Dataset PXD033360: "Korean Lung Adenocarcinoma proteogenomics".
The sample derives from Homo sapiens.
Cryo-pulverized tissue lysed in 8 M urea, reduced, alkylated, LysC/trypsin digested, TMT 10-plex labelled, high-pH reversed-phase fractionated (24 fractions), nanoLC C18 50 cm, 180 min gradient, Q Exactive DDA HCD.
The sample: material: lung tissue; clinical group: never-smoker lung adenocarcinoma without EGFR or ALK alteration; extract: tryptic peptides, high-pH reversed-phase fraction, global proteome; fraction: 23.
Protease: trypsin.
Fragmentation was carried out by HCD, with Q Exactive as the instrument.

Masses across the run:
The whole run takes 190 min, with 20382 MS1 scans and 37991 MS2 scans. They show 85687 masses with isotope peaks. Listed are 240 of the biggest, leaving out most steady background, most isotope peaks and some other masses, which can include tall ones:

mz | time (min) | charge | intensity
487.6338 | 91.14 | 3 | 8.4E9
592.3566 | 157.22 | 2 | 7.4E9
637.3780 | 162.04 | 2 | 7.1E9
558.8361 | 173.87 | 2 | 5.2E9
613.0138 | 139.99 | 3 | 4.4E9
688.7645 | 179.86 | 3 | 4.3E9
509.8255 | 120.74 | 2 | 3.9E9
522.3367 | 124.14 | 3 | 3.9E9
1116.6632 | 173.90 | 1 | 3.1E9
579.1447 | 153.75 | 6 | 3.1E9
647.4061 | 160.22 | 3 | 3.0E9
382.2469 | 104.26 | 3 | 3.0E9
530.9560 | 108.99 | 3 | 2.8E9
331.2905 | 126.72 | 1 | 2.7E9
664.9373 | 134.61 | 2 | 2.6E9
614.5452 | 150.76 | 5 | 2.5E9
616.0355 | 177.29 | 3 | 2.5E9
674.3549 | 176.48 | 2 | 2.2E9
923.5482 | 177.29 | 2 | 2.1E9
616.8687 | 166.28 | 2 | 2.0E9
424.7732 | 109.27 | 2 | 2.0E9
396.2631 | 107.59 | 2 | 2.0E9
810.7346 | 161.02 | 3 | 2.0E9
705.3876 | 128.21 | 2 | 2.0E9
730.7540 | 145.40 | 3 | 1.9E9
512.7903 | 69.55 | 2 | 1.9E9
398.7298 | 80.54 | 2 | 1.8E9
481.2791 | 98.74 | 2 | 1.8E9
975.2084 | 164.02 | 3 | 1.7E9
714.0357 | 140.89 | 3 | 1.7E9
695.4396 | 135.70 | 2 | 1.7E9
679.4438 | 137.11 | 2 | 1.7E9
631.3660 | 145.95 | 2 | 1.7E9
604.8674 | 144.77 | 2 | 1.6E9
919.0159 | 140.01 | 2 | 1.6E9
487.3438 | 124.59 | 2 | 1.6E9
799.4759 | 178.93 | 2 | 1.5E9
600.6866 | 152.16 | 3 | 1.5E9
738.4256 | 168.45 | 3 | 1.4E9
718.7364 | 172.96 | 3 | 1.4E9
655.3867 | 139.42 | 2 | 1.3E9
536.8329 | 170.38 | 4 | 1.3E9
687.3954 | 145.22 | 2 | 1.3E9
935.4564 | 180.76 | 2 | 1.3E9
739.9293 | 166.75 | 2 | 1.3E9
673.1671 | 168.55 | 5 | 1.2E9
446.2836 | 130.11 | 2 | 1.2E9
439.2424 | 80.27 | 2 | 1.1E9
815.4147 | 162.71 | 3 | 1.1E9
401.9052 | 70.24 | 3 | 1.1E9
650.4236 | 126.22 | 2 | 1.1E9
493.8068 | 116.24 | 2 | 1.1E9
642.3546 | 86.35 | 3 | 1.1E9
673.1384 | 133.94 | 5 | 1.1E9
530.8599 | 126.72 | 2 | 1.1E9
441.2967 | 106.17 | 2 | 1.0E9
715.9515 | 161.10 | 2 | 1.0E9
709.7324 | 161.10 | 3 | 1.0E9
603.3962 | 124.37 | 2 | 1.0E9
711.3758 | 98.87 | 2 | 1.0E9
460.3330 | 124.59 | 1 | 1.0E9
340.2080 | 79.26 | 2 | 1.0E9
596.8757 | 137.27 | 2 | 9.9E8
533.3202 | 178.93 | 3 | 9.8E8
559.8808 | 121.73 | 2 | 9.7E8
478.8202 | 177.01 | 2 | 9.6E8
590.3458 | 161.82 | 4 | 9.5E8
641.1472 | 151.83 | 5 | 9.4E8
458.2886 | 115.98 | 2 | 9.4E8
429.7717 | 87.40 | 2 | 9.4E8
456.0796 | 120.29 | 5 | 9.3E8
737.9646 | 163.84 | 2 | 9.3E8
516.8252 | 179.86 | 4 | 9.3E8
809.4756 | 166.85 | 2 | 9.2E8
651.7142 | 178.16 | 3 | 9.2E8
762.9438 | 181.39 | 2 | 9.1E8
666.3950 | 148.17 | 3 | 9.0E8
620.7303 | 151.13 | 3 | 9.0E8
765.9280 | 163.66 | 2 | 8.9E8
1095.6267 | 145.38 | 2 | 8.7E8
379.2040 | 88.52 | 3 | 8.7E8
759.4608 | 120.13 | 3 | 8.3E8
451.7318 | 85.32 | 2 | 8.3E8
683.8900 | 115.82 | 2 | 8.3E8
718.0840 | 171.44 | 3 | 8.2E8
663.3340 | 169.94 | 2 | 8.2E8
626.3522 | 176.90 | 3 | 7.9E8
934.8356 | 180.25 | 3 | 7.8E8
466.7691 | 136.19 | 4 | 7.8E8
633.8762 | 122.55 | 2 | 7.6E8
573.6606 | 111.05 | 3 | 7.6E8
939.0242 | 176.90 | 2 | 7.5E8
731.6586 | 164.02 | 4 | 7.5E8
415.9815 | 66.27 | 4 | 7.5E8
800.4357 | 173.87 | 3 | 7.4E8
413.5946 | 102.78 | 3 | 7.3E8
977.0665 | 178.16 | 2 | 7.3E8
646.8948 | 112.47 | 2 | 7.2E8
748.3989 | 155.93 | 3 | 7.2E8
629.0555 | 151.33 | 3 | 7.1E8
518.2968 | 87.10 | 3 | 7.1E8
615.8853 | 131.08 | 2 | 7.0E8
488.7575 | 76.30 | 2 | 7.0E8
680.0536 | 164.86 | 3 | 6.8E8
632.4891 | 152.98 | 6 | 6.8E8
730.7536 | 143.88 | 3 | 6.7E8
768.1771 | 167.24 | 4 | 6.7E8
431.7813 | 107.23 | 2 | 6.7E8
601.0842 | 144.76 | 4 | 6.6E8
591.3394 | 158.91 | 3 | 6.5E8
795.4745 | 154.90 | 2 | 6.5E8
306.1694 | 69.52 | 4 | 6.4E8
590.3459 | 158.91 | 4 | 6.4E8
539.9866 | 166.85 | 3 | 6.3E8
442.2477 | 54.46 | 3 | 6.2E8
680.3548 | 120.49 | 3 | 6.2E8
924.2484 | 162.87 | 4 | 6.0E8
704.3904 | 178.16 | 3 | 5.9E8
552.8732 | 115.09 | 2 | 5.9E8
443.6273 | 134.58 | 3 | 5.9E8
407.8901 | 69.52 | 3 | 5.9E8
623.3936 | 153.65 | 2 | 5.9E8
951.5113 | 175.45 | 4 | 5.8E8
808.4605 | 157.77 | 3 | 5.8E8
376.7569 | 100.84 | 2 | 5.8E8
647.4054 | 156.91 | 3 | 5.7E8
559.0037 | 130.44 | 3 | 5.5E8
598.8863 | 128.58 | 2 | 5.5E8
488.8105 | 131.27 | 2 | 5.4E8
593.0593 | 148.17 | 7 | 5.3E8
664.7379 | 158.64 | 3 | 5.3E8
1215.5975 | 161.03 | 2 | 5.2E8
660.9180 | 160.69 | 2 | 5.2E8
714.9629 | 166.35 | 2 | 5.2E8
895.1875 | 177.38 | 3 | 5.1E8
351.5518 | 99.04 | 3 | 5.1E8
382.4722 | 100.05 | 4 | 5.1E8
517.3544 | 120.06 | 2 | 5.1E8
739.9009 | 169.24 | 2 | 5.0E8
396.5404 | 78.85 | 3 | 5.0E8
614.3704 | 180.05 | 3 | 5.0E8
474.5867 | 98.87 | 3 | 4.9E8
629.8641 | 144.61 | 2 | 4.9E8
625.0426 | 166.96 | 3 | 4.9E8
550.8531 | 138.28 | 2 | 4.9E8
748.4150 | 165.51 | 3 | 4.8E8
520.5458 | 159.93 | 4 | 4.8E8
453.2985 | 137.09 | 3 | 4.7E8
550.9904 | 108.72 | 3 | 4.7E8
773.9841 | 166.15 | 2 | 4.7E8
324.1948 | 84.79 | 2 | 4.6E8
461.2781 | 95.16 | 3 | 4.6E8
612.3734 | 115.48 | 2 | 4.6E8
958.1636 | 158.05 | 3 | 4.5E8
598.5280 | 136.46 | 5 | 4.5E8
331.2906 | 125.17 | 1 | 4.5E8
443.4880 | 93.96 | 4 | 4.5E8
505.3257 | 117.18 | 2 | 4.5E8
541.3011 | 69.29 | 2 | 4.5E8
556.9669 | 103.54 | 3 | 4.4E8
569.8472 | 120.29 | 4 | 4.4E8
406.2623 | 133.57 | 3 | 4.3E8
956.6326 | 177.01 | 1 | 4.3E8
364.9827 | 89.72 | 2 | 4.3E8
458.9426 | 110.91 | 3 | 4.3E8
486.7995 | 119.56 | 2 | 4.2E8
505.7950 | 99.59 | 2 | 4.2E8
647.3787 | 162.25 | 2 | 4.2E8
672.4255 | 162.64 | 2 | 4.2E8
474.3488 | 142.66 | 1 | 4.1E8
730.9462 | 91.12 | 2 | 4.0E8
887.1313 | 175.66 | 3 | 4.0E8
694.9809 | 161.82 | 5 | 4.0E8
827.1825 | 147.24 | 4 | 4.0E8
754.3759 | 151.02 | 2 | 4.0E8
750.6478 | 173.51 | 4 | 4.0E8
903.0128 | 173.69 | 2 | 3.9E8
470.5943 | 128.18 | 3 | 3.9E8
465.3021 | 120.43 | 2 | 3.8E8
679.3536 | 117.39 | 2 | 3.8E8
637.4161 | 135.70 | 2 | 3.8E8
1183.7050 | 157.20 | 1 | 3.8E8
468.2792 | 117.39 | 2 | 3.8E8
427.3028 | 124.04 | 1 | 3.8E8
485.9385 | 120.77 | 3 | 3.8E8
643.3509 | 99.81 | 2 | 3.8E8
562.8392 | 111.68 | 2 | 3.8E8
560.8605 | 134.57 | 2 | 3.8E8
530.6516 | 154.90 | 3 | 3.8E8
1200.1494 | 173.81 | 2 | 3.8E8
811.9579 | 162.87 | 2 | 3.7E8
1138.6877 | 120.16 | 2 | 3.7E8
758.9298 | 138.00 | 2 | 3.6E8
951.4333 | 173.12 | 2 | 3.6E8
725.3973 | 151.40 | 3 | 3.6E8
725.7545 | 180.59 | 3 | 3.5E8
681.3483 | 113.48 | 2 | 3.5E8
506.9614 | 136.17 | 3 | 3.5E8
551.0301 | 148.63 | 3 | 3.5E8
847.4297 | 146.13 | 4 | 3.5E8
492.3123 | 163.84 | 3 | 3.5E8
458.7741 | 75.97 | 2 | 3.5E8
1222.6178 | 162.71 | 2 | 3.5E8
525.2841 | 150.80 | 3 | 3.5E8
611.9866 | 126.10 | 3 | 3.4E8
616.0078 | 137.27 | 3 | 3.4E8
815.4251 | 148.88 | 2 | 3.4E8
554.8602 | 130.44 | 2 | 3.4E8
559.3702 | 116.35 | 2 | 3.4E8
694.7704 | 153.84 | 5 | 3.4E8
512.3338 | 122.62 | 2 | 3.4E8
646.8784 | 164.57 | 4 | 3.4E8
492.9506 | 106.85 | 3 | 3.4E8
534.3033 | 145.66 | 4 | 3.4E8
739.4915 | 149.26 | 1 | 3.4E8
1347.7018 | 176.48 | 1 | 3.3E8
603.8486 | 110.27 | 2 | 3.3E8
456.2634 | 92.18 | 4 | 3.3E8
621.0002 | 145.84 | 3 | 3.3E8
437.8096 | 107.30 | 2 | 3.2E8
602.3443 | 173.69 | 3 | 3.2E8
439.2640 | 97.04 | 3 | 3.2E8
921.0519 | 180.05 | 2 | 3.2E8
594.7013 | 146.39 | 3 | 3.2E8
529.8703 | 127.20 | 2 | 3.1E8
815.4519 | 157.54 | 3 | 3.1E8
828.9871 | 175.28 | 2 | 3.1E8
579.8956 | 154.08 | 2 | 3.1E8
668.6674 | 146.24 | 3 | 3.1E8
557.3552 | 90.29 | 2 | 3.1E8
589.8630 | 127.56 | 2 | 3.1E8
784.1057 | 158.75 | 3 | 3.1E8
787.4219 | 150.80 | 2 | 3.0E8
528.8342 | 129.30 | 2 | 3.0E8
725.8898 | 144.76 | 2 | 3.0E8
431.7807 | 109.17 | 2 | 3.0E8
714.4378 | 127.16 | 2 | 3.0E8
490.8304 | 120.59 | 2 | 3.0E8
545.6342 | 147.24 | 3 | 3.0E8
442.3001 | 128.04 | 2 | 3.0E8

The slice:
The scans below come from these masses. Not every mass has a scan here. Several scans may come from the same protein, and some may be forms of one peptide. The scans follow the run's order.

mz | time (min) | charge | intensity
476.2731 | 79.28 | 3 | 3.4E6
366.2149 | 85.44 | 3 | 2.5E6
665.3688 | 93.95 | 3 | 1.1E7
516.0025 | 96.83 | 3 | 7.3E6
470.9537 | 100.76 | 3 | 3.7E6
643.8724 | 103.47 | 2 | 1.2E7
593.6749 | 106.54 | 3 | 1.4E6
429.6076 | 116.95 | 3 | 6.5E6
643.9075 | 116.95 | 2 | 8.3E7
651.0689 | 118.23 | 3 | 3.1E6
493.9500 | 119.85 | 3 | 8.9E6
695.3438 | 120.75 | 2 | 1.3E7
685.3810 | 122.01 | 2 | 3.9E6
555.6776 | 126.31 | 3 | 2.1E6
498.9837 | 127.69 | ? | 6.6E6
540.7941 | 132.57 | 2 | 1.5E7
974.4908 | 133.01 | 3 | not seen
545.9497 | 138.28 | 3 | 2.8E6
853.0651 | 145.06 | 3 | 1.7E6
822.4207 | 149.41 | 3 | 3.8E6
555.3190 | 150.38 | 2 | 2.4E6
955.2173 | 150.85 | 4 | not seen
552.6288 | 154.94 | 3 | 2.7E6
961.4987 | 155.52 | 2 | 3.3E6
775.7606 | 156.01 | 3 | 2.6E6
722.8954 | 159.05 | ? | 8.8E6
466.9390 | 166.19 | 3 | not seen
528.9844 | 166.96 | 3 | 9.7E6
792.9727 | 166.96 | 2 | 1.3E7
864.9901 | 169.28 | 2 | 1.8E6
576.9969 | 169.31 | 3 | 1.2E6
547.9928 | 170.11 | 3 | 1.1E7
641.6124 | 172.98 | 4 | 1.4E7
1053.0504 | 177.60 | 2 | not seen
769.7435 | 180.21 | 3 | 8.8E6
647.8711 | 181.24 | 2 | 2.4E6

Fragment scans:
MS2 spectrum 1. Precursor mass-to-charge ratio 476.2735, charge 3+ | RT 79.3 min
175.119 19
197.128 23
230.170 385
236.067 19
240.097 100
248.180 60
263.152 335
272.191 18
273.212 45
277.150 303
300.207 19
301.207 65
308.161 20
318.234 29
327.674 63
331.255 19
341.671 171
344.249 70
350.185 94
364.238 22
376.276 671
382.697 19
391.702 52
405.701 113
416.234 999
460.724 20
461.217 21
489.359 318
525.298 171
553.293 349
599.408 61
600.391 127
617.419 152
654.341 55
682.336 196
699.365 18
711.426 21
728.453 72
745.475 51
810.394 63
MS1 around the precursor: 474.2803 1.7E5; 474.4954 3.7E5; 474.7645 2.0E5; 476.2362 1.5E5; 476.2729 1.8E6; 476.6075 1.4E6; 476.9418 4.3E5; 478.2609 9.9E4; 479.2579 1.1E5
Sequence: (+229.16)-ADHEQQIK(+229.16) (confidence 0.99)
From: Mitotic spindle assembly checkpoint protein MAD1 (MAD1L1, Q9Y6D9)
Fragment annotation: 230.170 = tag ion; 273.212 = a1; 277.150 = b3^2; 301.207 = b1; 341.671 = b4^2; 376.276 = y1; 405.701 = b5^2; 416.234 = b2; 460.724 = b6-18^2; 461.217 = b6-17^2; 489.359 = y2; 525.298 = a3; 553.293 = b3; 599.408 = y3-18; 600.391 = y3-17; 617.419 = y3; 654.341 = a4; 682.336 = b4; 728.453 = y4-17; 745.475 = y4; 810.394 = b5

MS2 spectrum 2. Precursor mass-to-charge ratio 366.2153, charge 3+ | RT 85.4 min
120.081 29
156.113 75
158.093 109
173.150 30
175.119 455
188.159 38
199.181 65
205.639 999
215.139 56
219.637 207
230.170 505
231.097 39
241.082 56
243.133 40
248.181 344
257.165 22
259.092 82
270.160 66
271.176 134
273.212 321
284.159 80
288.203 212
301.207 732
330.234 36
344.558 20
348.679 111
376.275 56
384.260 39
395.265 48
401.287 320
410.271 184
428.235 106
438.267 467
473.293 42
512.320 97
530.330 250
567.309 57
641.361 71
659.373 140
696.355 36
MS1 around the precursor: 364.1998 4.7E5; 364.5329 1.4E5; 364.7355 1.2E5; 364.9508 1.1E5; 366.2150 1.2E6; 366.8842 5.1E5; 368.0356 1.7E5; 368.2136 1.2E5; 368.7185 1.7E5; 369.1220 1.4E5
Sequence: (+229.16)-AHEIELR (confidence 0.75)
Fragment annotation: 158.093 = y1-17; 175.119 = y1; 215.139 = internal-EI-28; 219.637 = b2^2; 230.170 = tag ion; 243.133 = internal-EI; 271.176 = y2-17; 273.212 = a1; 284.159 = b3^2; 288.203 = y2; 301.207 = b1; 410.271 = a2; 438.267 = b2; 512.320 = y4-18; 530.330 = y4; 567.309 = b3; 641.361 = y5-18; 659.373 = y5

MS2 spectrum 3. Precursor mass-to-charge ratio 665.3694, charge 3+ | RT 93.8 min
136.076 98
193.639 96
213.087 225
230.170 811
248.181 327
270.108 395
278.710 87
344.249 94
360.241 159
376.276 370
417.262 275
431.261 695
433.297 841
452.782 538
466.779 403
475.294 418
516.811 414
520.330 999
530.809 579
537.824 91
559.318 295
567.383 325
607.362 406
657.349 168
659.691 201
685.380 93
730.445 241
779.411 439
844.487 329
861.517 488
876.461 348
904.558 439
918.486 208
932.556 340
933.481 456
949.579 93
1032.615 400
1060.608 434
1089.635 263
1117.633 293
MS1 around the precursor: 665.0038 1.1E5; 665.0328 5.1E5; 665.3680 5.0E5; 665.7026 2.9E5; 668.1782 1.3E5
Sequence: (+229.16)-RVVYNAQGPN(+0.98)GSSGK(+229.16) picked at isotope +1 (confidence 0.90)
From: Ras-related protein Rab-27B (RAB27B, O00194)
Fragment annotation: 136.076 = imm(Y); 193.639 = b1^2; 213.087 = internal-PN(+0.98); 230.170 = tag ion; 270.108 = internal-GPN(+0.98); 376.276 = y1; 431.261 = b5^2; 433.297 = y2; 466.779 = b6^2; 520.330 = y3; 530.809 = b7^2; 559.318 = b8^2; 567.383 = b3-17; 607.362 = y4; 730.445 = b4-17; 779.411 = y6; 844.487 = b5-17; 861.517 = b5; 876.461 = y7; 904.558 = a6; 932.556 = b6; 933.481 = y8; 1032.615 = a7; 1060.608 = b7; 1089.635 = a8; 1117.633 = b8

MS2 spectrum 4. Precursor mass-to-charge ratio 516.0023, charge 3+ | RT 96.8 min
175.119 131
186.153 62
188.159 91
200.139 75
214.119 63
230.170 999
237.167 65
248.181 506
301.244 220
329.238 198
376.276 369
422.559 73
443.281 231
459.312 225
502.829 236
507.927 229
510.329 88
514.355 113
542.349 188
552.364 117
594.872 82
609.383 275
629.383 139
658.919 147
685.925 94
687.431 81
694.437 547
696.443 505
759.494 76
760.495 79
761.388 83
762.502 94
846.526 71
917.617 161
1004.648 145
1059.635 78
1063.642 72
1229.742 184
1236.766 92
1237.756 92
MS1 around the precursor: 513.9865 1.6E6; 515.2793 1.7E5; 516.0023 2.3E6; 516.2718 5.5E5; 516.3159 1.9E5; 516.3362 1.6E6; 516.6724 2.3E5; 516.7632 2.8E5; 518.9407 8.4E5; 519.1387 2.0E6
Sequence: (+229.16)-VNVSPSK(+229.16)K(+229.16) (confidence 0.99)
From: HLA class II histocompatibility antigen, DP beta 1 chain (HLA-DPB1, P04440)
Fragment annotation: 230.170 = tag ion; 301.244 = a1; 329.238 = b1; 376.276 = y1; 443.281 = b2; 459.312 = y4^2; 502.829 = y5^2; 510.329 = prec-17^3; 514.355 = a3; 542.349 = b3; 552.364 = y6^2; 609.383 = y7^2; 629.383 = b4; 917.617 = y4; 1004.648 = y5

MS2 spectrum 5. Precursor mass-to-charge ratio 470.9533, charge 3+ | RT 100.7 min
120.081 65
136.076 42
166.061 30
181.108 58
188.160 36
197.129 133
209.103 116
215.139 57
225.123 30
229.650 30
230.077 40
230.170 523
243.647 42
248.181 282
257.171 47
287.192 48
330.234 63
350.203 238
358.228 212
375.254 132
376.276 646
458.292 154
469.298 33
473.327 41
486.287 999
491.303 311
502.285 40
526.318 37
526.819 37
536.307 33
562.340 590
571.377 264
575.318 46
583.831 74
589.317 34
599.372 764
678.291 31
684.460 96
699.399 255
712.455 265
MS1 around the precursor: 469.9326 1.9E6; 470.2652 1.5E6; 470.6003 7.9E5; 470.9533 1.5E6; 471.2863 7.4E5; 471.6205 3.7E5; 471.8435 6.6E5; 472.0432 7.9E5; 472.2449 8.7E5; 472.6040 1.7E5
Sequence: (+229.16)-GAQLIHADK(+229.16) (confidence 0.99)
From: Heterochromatin protein 1-binding protein 3 (HP1BP3, Q5SSJ5)
Fragment annotation: 181.108 = internal-HA-28; 209.103 = internal-HA; 230.170 = tag ion; 287.192 = b1; 330.234 = a2; 350.203 = y4^2; 358.228 = b2; 376.276 = y1; 458.292 = a3; 486.287 = b3; 491.303 = y2; 562.340 = y3; 571.377 = a4; 599.372 = b4; 684.460 = a5; 699.399 = y4; 712.455 = b5

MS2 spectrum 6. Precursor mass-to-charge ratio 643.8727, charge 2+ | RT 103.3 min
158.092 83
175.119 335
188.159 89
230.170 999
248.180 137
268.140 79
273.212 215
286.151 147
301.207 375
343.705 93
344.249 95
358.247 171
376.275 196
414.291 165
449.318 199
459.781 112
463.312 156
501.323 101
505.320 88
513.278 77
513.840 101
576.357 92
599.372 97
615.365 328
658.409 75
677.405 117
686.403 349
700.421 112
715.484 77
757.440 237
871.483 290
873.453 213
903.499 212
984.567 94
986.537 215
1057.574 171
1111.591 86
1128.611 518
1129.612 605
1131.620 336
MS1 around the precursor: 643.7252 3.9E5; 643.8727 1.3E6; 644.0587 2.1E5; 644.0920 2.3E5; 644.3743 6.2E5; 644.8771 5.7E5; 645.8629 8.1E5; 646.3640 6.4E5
Sequence: (+229.16)-ALSNAANLQR (confidence 0.99)
From: Spectrin alpha chain, erythrocytic 1 (SPTA1, P02549)
Fragment annotation: 158.092 = y1-17; 175.119 = y1; 230.170 = tag ion; 273.212 = a1; 286.151 = y2-17; 301.207 = b1; 414.291 = b2; 501.323 = b3; 513.278 = y4-17; 615.365 = b4; 658.409 = a5; 686.403 = b5; 757.440 = b6; 871.483 = b7; 873.453 = y8; 984.567 = b8; 986.537 = y9

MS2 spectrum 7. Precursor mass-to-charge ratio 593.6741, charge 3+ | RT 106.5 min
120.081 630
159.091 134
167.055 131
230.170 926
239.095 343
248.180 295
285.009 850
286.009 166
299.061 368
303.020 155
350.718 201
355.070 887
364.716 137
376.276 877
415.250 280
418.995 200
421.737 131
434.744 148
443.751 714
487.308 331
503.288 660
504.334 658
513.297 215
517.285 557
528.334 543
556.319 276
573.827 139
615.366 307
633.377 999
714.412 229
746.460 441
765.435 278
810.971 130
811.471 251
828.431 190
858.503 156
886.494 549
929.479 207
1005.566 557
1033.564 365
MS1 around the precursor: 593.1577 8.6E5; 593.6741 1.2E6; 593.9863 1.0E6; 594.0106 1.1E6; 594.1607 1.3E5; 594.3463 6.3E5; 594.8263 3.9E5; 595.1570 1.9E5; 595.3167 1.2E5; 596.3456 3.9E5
Sequence: (+229.16)-RGSPTTGFIEQK(+229.16) (confidence 0.99)
From: Protein FAM83H (FAM83H, Q6ZRV2)
Fragment annotation: 120.081 = imm(F); 230.170 = tag ion; 364.716 = b5^2; 376.276 = y1; 434.744 = b7-18^2; 443.751 = b7^2; 487.308 = y2-17; 504.334 = y2; 513.297 = b3-17; 517.285 = b8^2; 573.827 = b9^2; 615.366 = y3-18; 633.377 = y3; 746.460 = y4; 858.503 = a7; 886.494 = b7; 1005.566 = a8; 1033.564 = b8

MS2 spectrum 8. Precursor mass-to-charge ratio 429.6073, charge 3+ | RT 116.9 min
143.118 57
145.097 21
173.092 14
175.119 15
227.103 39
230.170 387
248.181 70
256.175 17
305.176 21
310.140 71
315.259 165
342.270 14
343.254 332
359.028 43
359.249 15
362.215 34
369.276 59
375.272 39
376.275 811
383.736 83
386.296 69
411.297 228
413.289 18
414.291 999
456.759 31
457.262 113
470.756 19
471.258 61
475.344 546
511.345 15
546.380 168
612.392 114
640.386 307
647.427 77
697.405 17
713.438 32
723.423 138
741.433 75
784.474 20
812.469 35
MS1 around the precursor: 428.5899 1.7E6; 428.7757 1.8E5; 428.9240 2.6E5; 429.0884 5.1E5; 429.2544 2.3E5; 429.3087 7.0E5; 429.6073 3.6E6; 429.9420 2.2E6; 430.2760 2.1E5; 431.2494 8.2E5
Sequence: (+229.16)-IAPETAVK(+229.16) (confidence 0.99)
From: Mitochondrial adenyl nucleotide antiporter SLC25A24 (SLC25A24, Q6NUK1)
Fragment annotation: 145.097 = internal-TA-28; 173.092 = internal-TA; 227.103 = internal-PE; 230.170 = tag ion; 315.259 = a1; 343.254 = b1; 359.249 = y1-17; 376.275 = y1; 386.296 = a2; 414.291 = b2; 475.344 = y2; 511.345 = b3; 546.380 = y3; 612.392 = a4; 640.386 = b4; 647.427 = y4; 713.438 = a5; 723.423 = b5-18; 741.433 = b5; 784.474 = a6; 812.469 = b6

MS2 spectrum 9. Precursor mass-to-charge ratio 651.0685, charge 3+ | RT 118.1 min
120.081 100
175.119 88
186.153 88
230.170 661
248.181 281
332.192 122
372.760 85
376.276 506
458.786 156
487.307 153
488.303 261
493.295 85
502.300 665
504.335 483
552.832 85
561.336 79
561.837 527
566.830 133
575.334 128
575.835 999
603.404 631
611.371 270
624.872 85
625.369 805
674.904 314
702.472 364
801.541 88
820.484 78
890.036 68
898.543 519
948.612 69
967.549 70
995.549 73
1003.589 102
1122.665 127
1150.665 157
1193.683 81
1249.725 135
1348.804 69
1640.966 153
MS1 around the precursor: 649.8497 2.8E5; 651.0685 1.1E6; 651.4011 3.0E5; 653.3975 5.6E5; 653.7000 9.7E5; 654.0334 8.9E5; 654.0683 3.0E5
Sequence: (+229.16)-GK(+229.16)GASGSFVVVQK(+229.16) (confidence 0.99)
From: Heterochromatin protein 1-binding protein 3 (HP1BP3, Q5SSJ5)
Fragment annotation: 120.081 = imm(F); 230.170 = tag ion; 376.276 = y1; 458.786 = b6^2; 487.307 = y2-17; 493.295 = b7-18^2; 502.300 = b7^2; 504.335 = y2; 566.830 = b8-18^2; 575.835 = b8^2; 603.404 = y3; 625.369 = b9^2; 674.904 = b10^2; 702.472 = y4; 801.541 = y5; 898.543 = b6-18; 948.612 = y6; 1003.589 = b7; 1122.665 = a8; 1150.665 = b8; 1249.725 = b9; 1348.804 = b10

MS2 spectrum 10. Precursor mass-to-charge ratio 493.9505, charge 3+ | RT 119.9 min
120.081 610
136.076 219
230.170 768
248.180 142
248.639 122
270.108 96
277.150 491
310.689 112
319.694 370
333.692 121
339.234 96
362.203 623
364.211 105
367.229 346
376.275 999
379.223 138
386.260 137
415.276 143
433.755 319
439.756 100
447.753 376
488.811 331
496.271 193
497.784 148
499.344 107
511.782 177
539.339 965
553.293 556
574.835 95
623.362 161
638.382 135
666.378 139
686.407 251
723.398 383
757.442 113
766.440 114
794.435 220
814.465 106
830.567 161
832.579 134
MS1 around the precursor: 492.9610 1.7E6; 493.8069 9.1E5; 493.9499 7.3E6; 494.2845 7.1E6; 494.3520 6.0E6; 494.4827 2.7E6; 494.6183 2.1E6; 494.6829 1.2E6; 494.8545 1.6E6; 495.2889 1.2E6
Sequence: (+229.16)-HEGLGAFYK(+229.16) (confidence 0.99)
From: Mitochondrial adenyl nucleotide antiporter SLC25A24 (SLC25A24, Q6NUK1)
Fragment annotation: 120.081 = imm(F); 136.076 = imm(Y); 230.170 = tag ion; 248.639 = b2^2; 277.150 = b3^2; 333.692 = b4^2; 339.234 = a1; 362.203 = b5^2; 367.229 = b1; 376.275 = y1; 379.223 = y4^2; 496.271 = b2; 539.339 = y2; 553.293 = b3; 638.382 = a4; 666.378 = b4; 686.407 = y3; 723.398 = b5; 757.442 = y4; 766.440 = a6; 794.435 = b6; 814.465 = y5

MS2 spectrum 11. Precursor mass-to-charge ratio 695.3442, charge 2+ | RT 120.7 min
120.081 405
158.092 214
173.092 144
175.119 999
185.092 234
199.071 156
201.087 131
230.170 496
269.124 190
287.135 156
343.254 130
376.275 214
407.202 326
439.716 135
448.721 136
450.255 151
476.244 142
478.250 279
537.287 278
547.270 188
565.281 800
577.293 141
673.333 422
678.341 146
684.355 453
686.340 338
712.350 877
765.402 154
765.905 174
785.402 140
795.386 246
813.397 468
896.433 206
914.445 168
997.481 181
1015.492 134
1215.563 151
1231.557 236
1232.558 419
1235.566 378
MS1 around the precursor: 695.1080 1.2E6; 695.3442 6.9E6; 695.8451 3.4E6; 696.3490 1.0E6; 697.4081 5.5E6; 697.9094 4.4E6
Sequence: (+229.16)-GYN(+0.98)FTTTAER (confidence 0.99)
From: Beta-actin-like protein 2 (ACTBL2, Q562R1)
Fragment annotation: 120.081 = imm(F); 158.092 = y1-17; 173.092 = internal-TA; 175.119 = y1; 201.087 = internal-AE; 230.170 = tag ion; 287.135 = y2-17; 450.255 = b2; 476.244 = y4; 537.287 = a3; 547.270 = b3-18; 565.281 = b3; 577.293 = y5; 678.341 = y6; 684.355 = a4; 686.340 = prec-18^2; 712.350 = b4; 785.402 = a5; 795.386 = b5-18; 813.397 = b5; 896.433 = b6-18; 914.445 = b6; 997.481 = b7-18; 1015.492 = b7; 1215.563 = b9

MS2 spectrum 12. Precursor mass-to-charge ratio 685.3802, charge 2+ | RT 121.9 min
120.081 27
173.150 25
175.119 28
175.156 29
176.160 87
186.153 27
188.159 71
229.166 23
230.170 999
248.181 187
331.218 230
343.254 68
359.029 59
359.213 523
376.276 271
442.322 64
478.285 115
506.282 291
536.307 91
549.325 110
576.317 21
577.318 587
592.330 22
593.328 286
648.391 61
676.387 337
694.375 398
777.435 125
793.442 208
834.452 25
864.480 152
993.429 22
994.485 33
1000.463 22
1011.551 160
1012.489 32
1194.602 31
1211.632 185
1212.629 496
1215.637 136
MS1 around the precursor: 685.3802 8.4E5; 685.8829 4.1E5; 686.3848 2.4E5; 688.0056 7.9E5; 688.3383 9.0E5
Sequence: (+229.16)-EFAVTGC(+57.02)K(+229.16) (confidence 0.99)
From: Torsin-4A (TOR4A, Q9NXH8)
Fragment annotation: 120.081 = imm(F); 230.170 = tag ion; 331.218 = a1; 359.213 = b1; 376.276 = y1; 478.285 = a2; 506.282 = b2; 536.307 = y2; 549.325 = a3; 577.318 = b3; 593.328 = y3; 648.391 = a4; 676.387 = b4; 694.375 = y4; 777.435 = b5; 793.442 = y5; 834.452 = b6; 864.480 = y6; 994.485 = b7; 1011.551 = y7

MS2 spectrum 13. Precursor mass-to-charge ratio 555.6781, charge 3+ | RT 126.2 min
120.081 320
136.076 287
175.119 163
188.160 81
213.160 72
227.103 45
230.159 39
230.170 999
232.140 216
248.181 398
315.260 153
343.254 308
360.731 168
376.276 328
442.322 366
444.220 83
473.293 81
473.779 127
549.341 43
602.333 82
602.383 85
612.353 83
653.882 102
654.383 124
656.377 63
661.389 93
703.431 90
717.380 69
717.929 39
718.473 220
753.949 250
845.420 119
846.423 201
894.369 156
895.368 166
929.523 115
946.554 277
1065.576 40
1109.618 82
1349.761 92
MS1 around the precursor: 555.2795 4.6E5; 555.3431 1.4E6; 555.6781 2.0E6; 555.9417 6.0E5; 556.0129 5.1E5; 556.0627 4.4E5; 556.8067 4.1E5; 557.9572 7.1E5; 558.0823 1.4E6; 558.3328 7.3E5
Sequence: (+229.16)-LVLYPETSRK(+229.16) picked at isotope +1 (confidence 0.99)
From: Torsin-4A (TOR4A, Q9NXH8)
Fragment annotation: 136.076 = imm(Y); 213.160 = internal-VL; 227.103 = internal-PE; 230.170 = tag ion; 315.260 = a1; 343.254 = b1; 360.731 = y4^2; 376.276 = y1; 442.322 = b2; 473.779 = y6^2; 549.341 = prec-18^3; 602.383 = y3-17; 661.389 = y9^2; 703.431 = y4-17; 718.473 = b4; 929.523 = y6-17; 946.554 = y6; 1109.618 = y7

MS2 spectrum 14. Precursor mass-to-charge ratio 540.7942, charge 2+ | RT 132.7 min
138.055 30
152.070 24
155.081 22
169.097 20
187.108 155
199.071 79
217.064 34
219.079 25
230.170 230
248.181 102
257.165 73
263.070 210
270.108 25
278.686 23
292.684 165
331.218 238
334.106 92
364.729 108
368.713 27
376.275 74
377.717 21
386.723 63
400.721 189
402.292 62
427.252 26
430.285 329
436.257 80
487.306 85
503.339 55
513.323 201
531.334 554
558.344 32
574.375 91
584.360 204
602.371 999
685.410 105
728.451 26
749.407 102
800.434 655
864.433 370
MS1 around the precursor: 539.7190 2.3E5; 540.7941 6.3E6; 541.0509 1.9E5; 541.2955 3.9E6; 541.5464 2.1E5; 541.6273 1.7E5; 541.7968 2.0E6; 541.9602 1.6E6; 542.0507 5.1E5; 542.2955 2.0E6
Sequence: (+229.16)-TVTAM(+15.99)DVV (confidence 0.99)
From: Histone H4 (H4C1, P62805)
Fragment annotation: 219.079 = internal-AM(+15.99); 230.170 = tag ion; 263.070 = internal-M(+15.99)D; 331.218 = b1; 334.106 = internal-AM(+15.99)D; 402.292 = a2; 430.285 = b2; 503.339 = a3; 513.323 = b3-18; 531.334 = b3; 574.375 = a4; 584.360 = b4-18; 602.371 = b4; 685.410 = b5-64; 749.407 = b5; 800.434 = b6-64; 864.433 = b6

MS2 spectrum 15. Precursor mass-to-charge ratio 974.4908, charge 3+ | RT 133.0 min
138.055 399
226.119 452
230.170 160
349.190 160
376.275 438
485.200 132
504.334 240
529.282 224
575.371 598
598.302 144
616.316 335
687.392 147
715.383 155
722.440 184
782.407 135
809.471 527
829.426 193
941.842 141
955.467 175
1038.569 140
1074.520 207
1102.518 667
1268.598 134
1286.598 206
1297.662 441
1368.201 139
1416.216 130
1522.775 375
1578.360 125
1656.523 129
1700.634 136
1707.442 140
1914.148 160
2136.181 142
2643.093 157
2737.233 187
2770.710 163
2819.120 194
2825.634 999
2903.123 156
Sequence: (+229.16)-SPDSVNGSEPSIPQSGDTQSFAQK(+229.16) (confidence 0.99)
From: Isoform 5 of Golgin subfamily A member 4 (GOLGA4, Q13439-5)
Fragment annotation: 226.119 = internal-PQ; 230.170 = tag ion; 376.275 = y1; 485.200 = internal-PQSGD; 504.334 = y2; 529.282 = b3; 575.371 = y3; 598.302 = b4-18; 616.316 = b4; 687.392 = a5; 715.383 = b5; 722.440 = y4; 809.471 = y5; 829.426 = b6; 955.467 = b8-18; 1038.569 = y7; 1074.520 = a9; 1102.518 = b9; 1268.598 = b11-18; 1286.598 = b11; 1297.662 = y10; 1522.775 = y12

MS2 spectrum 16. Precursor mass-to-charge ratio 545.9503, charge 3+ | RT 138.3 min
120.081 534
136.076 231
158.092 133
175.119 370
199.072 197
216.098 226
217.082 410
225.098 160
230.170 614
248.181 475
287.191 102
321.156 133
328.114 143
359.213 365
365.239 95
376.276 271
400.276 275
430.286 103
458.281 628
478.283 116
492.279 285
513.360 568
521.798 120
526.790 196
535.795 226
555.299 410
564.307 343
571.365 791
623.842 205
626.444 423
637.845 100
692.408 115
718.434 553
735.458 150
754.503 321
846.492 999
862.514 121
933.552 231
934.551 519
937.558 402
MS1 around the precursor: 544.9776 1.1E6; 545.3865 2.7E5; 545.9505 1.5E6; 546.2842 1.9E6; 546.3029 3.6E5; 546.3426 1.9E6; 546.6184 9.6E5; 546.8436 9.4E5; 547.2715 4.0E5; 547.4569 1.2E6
Sequence: (+229.16)-EVLFQHSGFQQS (confidence 0.99)
From: Phosphopantothenoylcysteine decarboxylase (PPCDC, Q96CD2)
Fragment annotation: 120.081 = imm(F); 216.098 = y2-18; 217.082 = y2-17; 225.098 = internal-HS; 230.170 = tag ion; 359.213 = b1; 430.286 = a2; 458.281 = b2; 492.279 = b6^2; 526.790 = b7-18^2; 535.795 = b7^2; 555.299 = b8-18^2; 564.307 = b8^2; 571.365 = b3; 637.845 = b9^2; 718.434 = b4; 846.492 = b5

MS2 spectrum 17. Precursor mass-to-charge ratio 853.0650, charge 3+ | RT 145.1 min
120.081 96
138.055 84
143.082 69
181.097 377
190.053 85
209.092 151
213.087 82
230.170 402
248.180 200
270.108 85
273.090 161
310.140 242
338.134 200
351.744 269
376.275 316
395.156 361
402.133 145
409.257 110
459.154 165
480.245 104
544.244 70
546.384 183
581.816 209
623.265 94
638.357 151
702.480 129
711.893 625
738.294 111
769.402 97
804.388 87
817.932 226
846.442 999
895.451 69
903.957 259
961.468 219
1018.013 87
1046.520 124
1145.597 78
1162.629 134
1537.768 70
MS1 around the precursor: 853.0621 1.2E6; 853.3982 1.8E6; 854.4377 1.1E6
Sequence: (+42.01)-M(+15.99)M(+15.99)EGLDDGPDFLSEEDRGLK(+229.16) (confidence 0.90)
From: Sorting nexin-6 (SNX6, Q9UNH7)
Fragment annotation: 120.081 = imm(F); 190.053 = b1; 213.087 = internal-PD; 230.170 = tag ion; 270.108 = internal-DGP; 273.090 = b2-64; 351.744 = y4^2; 376.275 = y1; 402.133 = b3-64; 409.257 = y5^2; 459.154 = b4-64; 546.384 = y3; 581.816 = y8^2; 638.357 = y9^2; 702.480 = y4; 711.893 = y10^2; 769.402 = y11^2; 817.932 = y12^2; 846.442 = y13^2; 903.957 = y14^2; 961.468 = y15^2; 1018.013 = y16^2; 1046.520 = y17^2; 1145.597 = y8-17; 1162.629 = y8

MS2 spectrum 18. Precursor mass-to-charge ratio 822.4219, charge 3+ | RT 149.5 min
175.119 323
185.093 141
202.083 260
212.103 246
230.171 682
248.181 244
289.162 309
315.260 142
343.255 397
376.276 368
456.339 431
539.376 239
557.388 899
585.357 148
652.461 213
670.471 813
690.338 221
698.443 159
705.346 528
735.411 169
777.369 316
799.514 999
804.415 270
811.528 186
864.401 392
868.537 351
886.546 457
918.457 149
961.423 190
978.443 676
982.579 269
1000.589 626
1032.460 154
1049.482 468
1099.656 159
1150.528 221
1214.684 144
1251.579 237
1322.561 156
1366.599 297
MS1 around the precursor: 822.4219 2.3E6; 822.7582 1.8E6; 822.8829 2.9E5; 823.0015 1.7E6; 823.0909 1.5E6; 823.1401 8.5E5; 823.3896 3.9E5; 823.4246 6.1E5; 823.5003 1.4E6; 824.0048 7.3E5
Sequence: (+229.16)-ILTLESNVDTTANSSC(+57.02)QINR (confidence 0.99)
From: Striatin (STRN, O43815)
Fragment annotation: 175.119 = y1; 202.083 = internal-SN; 230.171 = tag ion; 289.162 = y2; 315.260 = a1; 343.255 = b1; 456.339 = b2; 539.376 = b3-18; 557.388 = b3; 652.461 = b4-18; 670.471 = b4; 690.338 = y5; 777.369 = y6; 799.514 = b5; 864.401 = y7; 868.537 = b6-18; 886.546 = b6; 961.423 = y8-17; 978.443 = y8; 982.579 = b7-18; 1000.589 = b7; 1032.460 = y9-17; 1049.482 = y9; 1099.656 = b8; 1150.528 = y10; 1214.684 = b9; 1251.579 = y11; 1366.599 = y12

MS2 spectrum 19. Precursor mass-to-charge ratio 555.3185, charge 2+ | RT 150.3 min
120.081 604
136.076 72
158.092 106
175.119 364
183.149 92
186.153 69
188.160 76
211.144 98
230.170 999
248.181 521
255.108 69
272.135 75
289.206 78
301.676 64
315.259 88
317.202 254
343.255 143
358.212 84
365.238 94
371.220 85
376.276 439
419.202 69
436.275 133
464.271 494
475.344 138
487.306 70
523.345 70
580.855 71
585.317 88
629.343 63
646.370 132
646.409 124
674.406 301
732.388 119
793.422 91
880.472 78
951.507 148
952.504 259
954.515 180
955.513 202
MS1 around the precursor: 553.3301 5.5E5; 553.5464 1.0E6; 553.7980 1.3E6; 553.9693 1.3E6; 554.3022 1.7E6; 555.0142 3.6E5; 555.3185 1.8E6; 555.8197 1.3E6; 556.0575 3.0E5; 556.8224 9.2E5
Sequence: (+229.16)-SFPLFNR (confidence 0.95)
From: Choline transporter-like protein 3 (SLC44A3, Q8N4M1)
Fragment annotation: 120.081 = imm(F); 158.092 = y1-17; 175.119 = y1; 230.170 = tag ion; 272.135 = y2-17; 289.206 = a1; 317.202 = b1; 358.212 = internal-FPL; 419.202 = y3-17; 436.275 = a2; 464.271 = b2; 629.343 = y5-17; 646.370 = y5; 646.409 = a4; 674.406 = b4

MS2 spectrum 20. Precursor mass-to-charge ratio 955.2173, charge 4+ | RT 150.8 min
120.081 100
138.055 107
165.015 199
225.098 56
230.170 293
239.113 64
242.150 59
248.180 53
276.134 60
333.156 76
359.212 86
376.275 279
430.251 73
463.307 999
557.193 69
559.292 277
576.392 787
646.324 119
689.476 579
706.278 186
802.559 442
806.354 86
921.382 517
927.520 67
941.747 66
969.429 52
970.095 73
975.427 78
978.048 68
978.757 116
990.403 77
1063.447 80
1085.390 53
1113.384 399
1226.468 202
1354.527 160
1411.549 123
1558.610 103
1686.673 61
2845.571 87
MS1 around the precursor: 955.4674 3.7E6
Sequence: no confident match

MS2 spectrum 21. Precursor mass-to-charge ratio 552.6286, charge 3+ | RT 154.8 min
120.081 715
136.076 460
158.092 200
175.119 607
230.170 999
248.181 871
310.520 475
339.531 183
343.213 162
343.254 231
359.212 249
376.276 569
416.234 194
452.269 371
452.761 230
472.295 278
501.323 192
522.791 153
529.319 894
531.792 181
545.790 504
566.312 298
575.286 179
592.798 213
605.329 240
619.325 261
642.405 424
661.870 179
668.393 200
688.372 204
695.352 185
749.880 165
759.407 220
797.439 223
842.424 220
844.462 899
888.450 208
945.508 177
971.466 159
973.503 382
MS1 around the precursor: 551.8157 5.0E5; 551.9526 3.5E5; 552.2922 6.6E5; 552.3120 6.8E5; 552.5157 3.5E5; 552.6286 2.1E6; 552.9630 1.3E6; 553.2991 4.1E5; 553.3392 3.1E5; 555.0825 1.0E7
Sequence: (+229.16)-LEGREFEFLMR (confidence 0.99)
From: Forkhead box protein K1 (FOXK1, P85037)
Fragment annotation: 120.081 = imm(F); 158.092 = y1-17; 175.119 = y1; 230.170 = tag ion; 343.213 = b4^2; 343.254 = b1; 472.295 = b2; 501.323 = a3; 529.319 = b3; 545.790 = b7^2; 566.312 = y4; 592.798 = y9^2; 619.325 = b8^2; 668.393 = b4-17; 695.352 = y5; 797.439 = b5-17; 842.424 = y6; 971.466 = y7

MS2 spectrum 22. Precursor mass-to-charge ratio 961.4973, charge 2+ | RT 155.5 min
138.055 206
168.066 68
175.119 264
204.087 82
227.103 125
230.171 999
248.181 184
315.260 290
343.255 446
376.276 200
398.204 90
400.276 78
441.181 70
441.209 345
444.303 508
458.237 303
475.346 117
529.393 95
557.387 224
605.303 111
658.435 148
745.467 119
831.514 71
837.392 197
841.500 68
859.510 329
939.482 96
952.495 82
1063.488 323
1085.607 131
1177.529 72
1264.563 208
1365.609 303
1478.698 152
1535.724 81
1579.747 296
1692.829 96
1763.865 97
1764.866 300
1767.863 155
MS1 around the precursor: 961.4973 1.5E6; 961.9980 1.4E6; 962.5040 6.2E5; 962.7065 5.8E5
Sequence: (+229.16)-LTITSNPEMTFPGER (confidence 0.99)
From: Protein unc-45 homolog A (UNC45A, Q9H3U1)
Fragment annotation: 175.119 = y1; 227.103 = internal-PE; 230.171 = tag ion; 315.260 = a1; 343.255 = b1; 441.209 = y4-17; 444.303 = b2; 458.237 = y4; 529.393 = a3; 557.387 = b3; 605.303 = y5; 658.435 = b4; 745.467 = b5; 831.514 = a6; 837.392 = y7; 841.500 = b6-18; 859.510 = b6; 952.495 = prec-18^2; 1063.488 = y9; 1085.607 = b8; 1177.529 = y10; 1264.563 = y11; 1365.609 = y12; 1478.698 = y13; 1579.747 = y14

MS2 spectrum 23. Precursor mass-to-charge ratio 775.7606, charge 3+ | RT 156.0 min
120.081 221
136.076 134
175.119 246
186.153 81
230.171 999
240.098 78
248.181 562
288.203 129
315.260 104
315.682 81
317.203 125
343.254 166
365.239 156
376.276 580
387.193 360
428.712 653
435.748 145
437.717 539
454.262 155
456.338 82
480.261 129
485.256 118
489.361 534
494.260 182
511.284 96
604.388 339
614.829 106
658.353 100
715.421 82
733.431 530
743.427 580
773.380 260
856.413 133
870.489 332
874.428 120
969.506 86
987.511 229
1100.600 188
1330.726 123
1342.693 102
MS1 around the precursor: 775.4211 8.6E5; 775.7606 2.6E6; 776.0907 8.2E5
Sequence: (+229.16)-SHGFDTLLQNLHEDLK(+229.16) (confidence 0.99)
From: Tumor necrosis factor alpha-induced protein 2 (TNFAIP2, Q03169)
Fragment annotation: 120.081 = imm(F); 230.171 = tag ion; 317.203 = b1; 376.276 = y1; 387.193 = b5^2; 428.712 = b6-18^2; 435.748 = y5^2; 437.717 = b6^2; 454.262 = b2; 485.256 = b7-18^2; 489.361 = y2; 494.260 = b7^2; 511.284 = b3; 604.388 = y3; 614.829 = b9^2; 658.353 = b4; 715.421 = y4-18; 733.431 = y4; 773.380 = b5; 856.413 = b6-18; 870.489 = y5; 874.428 = b6; 969.506 = b7-18; 987.511 = b7; 1100.600 = b8; 1342.693 = b10

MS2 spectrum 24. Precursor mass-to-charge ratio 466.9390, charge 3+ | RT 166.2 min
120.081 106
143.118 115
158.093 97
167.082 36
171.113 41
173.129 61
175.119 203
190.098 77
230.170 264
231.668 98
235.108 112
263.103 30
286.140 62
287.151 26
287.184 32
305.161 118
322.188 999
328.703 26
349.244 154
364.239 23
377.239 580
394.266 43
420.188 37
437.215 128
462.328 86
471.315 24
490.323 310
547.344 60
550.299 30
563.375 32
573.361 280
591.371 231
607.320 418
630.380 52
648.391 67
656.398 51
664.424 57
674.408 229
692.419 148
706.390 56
Sequence: (+229.16)-FITTVGIDFR picked at isotope +1 (confidence 0.99)
From: Ras-related protein Rab-27B (RAB27B, O00194) (or a close relative)
Fragment annotation: 120.081 = imm(F); 143.118 = internal-GI-28; 158.093 = y1-17; 171.113 = internal-GI; 175.119 = y1; 230.170 = tag ion; 235.108 = internal-DF-28; 263.103 = internal-DF; 286.140 = internal-GID; 305.161 = y2-17; 322.188 = y2; 349.244 = a1; 377.239 = b1; 420.188 = y3-17; 437.215 = y3; 462.328 = a2; 490.323 = b2; 550.299 = y4; 563.375 = a3; 573.361 = b3-18; 591.371 = b3; 607.320 = y5; 664.424 = a4; 674.408 = b4-18; 692.419 = b4; 706.390 = y6

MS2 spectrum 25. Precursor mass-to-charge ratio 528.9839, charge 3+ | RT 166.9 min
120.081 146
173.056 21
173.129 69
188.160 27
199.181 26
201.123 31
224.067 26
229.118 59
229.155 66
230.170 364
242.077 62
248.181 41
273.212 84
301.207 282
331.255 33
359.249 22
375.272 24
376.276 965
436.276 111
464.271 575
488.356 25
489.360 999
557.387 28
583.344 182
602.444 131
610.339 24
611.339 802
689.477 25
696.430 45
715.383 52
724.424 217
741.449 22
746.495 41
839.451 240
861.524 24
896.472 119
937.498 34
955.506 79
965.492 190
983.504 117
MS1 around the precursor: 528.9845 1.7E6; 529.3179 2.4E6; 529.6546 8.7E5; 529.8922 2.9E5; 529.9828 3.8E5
Sequence: (+229.16)-AYFLDGSLLK(+229.16) (confidence 0.99)
From: Spectrin alpha chain, erythrocytic 1 (SPTA1, P02549)
Fragment annotation: 120.081 = imm(F); 173.056 = internal-DG; 173.129 = internal-SL-28; 201.123 = internal-SL; 229.118 = internal-LD; 230.170 = tag ion; 273.212 = a1; 301.207 = b1; 359.249 = y1-17; 376.276 = y1; 436.276 = a2; 464.271 = b2; 489.360 = y2; 583.344 = a3; 602.444 = y3; 611.339 = b3; 689.477 = y4; 696.430 = a4; 724.424 = b4; 746.495 = y5; 839.451 = b5; 861.524 = y6; 896.472 = b6; 955.506 = a7; 965.492 = b7-18; 983.504 = b7

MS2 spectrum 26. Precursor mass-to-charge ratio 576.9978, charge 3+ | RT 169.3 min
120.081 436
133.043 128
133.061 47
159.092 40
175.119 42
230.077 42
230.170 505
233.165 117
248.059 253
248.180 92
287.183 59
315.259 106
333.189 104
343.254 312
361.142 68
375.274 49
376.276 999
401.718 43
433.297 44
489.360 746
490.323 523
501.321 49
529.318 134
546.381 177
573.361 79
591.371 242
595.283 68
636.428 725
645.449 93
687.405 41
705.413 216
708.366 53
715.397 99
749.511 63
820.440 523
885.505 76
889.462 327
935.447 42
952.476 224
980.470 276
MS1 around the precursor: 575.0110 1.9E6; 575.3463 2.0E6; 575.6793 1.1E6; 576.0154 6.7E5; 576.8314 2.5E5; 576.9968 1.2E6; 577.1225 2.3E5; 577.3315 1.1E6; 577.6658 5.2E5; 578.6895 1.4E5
Sequence: (+229.16)-LFTNDC(+57.02)IFLK(+229.16) (confidence 0.99)
From: LysM and putative peptidoglycan-binding domain-containing protein 2 (LYSMD2, Q8IV50)
Fragment annotation: 120.081 = imm(F); 133.043 = imm(C(cam)); 230.077 = internal-ND; 230.170 = tag ion; 315.259 = a1; 343.254 = b1; 376.276 = y1; 489.360 = y2; 490.323 = b2; 573.361 = b3-18; 591.371 = b3; 636.428 = y3; 687.405 = b4-18; 705.413 = b4; 749.511 = y4; 820.440 = b5; 952.476 = a6; 980.470 = b6

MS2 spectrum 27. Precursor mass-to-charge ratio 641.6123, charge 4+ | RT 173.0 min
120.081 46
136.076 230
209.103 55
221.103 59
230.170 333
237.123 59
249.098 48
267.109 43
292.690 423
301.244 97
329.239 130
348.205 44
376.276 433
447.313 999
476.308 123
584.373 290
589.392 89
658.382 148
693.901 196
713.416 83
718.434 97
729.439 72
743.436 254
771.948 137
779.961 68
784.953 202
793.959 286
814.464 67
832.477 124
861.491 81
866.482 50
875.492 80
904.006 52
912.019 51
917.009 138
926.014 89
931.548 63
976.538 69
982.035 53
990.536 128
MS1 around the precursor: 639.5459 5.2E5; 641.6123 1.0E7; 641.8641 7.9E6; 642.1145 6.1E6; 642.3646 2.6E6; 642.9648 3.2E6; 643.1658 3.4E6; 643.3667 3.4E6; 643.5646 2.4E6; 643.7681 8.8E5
Sequence: (+229.16)-VFLENVIRDAVTYTEHAK(+229.16) (confidence 0.99)
From: Histone H4 (H4C1, P62805)
Fragment annotation: 120.081 = imm(F); 136.076 = imm(Y); 209.103 = internal-HA; 230.170 = tag ion; 249.098 = internal-EH-18; 267.109 = internal-EH; 292.690 = y3^2; 301.244 = a1; 329.239 = b1; 348.205 = y4-18^2; 376.276 = y1; 447.313 = y2; 476.308 = b2; 584.373 = y3; 589.392 = b3; 658.382 = b9^2; 693.901 = b10^2; 713.416 = y4; 718.434 = b4; 743.436 = b11^2; 784.953 = b12-18^2; 793.959 = b12^2; 814.464 = y5; 832.477 = b5; 866.482 = y13^2; 875.492 = b13^2; 917.009 = b14-18^2; 926.014 = b14^2; 931.548 = b6; 990.536 = b15^2

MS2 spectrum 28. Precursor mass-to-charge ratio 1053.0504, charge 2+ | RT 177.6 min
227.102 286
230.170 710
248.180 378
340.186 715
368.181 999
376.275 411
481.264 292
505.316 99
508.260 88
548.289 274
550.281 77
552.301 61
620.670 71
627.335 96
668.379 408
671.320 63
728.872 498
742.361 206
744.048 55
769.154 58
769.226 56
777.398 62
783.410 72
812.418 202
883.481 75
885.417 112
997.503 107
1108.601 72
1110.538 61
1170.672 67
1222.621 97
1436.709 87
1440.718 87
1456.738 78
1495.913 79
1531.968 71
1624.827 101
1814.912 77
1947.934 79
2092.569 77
Sequence: no reliable match

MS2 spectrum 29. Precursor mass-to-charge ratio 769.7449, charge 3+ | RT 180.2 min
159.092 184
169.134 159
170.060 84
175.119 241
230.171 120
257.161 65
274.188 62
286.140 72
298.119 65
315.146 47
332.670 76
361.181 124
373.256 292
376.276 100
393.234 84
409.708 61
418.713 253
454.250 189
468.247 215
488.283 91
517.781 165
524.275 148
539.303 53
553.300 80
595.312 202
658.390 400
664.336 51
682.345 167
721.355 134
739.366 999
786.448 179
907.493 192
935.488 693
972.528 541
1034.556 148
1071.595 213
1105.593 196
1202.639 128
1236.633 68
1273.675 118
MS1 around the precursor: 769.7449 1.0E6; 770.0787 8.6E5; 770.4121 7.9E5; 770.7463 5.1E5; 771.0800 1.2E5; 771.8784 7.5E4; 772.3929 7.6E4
Sequence: (+229.16)-YMASGPVVAMVWQGLDVVR (confidence 0.99)
From: Nucleoside diphosphate kinase 3 (NME3, Q13232)
Fragment annotation: 159.092 = imm(W); 175.119 = y1; 230.171 = tag ion; 257.161 = y2-17; 274.188 = y2; 286.140 = internal-GLD; 315.146 = internal-WQ; 373.256 = y3; 393.234 = b1; 488.283 = y4; 524.275 = b2; 595.312 = b3; 658.390 = y6; 664.336 = b4-18; 682.345 = b4; 721.355 = b5-18; 739.366 = b5; 786.448 = y7; 907.493 = a7; 935.488 = b7; 972.528 = y8; 1034.556 = b8; 1071.595 = y9; 1105.593 = b9; 1202.639 = y10; 1236.633 = b10; 1273.675 = y11

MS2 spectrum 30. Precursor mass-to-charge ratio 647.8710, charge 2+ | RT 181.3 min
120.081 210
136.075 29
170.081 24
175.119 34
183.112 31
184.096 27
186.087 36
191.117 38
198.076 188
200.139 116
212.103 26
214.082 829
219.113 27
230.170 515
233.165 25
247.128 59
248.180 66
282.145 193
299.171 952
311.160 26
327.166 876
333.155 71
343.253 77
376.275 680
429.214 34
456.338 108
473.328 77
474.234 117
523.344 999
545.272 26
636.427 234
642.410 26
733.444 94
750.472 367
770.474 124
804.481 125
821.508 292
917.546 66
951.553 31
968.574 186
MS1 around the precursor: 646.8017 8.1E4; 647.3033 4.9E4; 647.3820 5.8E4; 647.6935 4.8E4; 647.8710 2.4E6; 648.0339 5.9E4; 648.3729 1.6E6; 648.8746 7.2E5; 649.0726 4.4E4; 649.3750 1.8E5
Sequence: (+42.01)-GNIFANLFK(+229.16) (confidence 0.99)
From: ADP-ribosylation factor 1 (ARF1, P84077)
Fragment annotation: 120.081 = imm(F); 186.087 = a2; 191.117 = internal-FA-28; 214.082 = b2; 219.113 = internal-FA; 230.170 = tag ion; 299.171 = a3; 327.166 = b3; 333.155 = internal-FAN; 376.275 = y1; 474.234 = b4; 523.344 = y2; 545.272 = b5; 636.427 = y3; 733.444 = y4-17; 750.472 = y4; 804.481 = y5-17; 821.508 = y5; 951.553 = y6-17; 968.574 = y6

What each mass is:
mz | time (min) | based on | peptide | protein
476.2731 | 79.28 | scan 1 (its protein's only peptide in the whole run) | (+229.16)-ADHEQQIK(+229.16) | MAD1L1 (rests on one peptide)
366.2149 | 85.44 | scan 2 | (+229.16)-AHEIELR (uncertain) | -
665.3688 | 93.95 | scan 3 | (+229.16)-RVVYNAQGPN(+0.98)GSSGK(+229.16) picked at isotope +1 | RAB27B
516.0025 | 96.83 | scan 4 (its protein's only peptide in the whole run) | (+229.16)-VNVSPSK(+229.16)K(+229.16) | HLA-DPB1 (rests on one peptide)
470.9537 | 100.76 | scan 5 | (+229.16)-GAQLIHADK(+229.16) | HP1BP3
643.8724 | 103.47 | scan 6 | (+229.16)-ALSNAANLQR | SPTA1
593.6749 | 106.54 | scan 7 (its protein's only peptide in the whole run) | (+229.16)-RGSPTTGFIEQK(+229.16) | FAM83H (rests on one peptide)
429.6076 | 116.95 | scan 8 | (+229.16)-IAPETAVK(+229.16) | SLC25A24
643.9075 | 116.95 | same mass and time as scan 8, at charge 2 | (+229.16)-IAPETAVK(+229.16) | SLC25A24
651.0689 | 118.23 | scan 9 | (+229.16)-GK(+229.16)GASGSFVVVQK(+229.16) | HP1BP3
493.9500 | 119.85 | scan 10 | (+229.16)-HEGLGAFYK(+229.16) | SLC25A24
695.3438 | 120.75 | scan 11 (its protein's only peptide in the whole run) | (+229.16)-GYN(+0.98)FTTTAER | ACTBL2 (rests on one peptide)
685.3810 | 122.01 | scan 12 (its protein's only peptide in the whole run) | (+229.16)-EFAVTGC(+57.02)K(+229.16) | TOR4A (rests on one peptide)
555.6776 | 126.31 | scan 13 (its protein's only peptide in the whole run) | (+229.16)-LVLYPETSRK(+229.16) picked at isotope +1 | TOR4A (rests on one peptide)
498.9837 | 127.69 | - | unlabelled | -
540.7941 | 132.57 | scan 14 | (+229.16)-TVTAM(+15.99)DVV | H4C1
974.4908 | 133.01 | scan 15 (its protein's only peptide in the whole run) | (+229.16)-SPDSVNGSEPSIPQSGDTQSFAQK(+229.16) | GOLGA4 (rests on one peptide)
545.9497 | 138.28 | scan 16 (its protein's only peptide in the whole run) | (+229.16)-EVLFQHSGFQQS | PPCDC (rests on one peptide)
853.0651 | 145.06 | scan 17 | (+42.01)-M(+15.99)M(+15.99)EGLDDGPDFLSEEDRGLK(+229.16) | SNX6
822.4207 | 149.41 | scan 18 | (+229.16)-ILTLESNVDTTANSSC(+57.02)QINR | STRN
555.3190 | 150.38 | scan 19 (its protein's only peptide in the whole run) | (+229.16)-SFPLFNR | SLC44A3 (rests on one peptide)
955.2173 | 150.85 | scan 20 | unlabelled | -
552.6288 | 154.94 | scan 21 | (+229.16)-LEGREFEFLMR | FOXK1
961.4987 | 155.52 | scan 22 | (+229.16)-LTITSNPEMTFPGER | UNC45A
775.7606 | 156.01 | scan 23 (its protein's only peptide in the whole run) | (+229.16)-SHGFDTLLQNLHEDLK(+229.16) | TNFAIP2 (rests on one peptide)
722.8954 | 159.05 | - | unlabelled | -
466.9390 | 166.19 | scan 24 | (+229.16)-FITTVGIDFR picked at isotope +1 | RAB27B (or a close relative)
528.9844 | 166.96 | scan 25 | (+229.16)-AYFLDGSLLK(+229.16) | SPTA1
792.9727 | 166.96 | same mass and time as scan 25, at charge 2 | (+229.16)-AYFLDGSLLK(+229.16) | SPTA1
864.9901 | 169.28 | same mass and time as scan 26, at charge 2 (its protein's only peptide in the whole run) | (+229.16)-LFTNDC(+57.02)IFLK(+229.16) | LYSMD2 (rests on one peptide)
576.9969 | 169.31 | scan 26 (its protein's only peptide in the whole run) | (+229.16)-LFTNDC(+57.02)IFLK(+229.16) | LYSMD2 (rests on one peptide)
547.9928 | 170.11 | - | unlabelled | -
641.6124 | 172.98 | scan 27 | (+229.16)-VFLENVIRDAVTYTEHAK(+229.16) | H4C1
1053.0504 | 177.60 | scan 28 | unlabelled | -
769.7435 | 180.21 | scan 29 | (+229.16)-YMASGPVVAMVWQGLDVVR | NME3
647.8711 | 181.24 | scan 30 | (+42.01)-GNIFANLFK(+229.16) | ARF1

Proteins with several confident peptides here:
- Scans 3 and 24: 2 peptides of Ras-related protein Rab-27B (RAB27B, O00194). These scans cover residues 38-47 and 50-64 of its 218 residues. 1 of the peptides could also come from a close relative.
- Scans 5 and 9: 2 peptides of Heterochromatin protein 1-binding protein 3 (HP1BP3, Q5SSJ5). These scans cover residues 21-29 and 221-233 of its 553 residues.
- Scans 6 and 25: 2 peptides of Spectrin alpha chain, erythrocytic 1 (SPTA1, P02549). These scans cover residues 259-268 and 2178-2187 of its 2419 residues.
- Scans 8 and 10: 2 peptides of Mitochondrial adenyl nucleotide antiporter SLC25A24 (SLC25A24, Q6NUK1). These scans cover residues 261-268 and 337-345 of its 477 residues.
- Scans 12 and 13: 2 peptides of Torsin-4A (TOR4A, Q9NXH8). These scans cover residues 99-108 and 407-414 of its 423 residues.
- Scans 14 and 27: 2 peptides of Histone H4 (H4C1, P62805). These scans cover residues 61-78 and 81-88 of its 103 residues.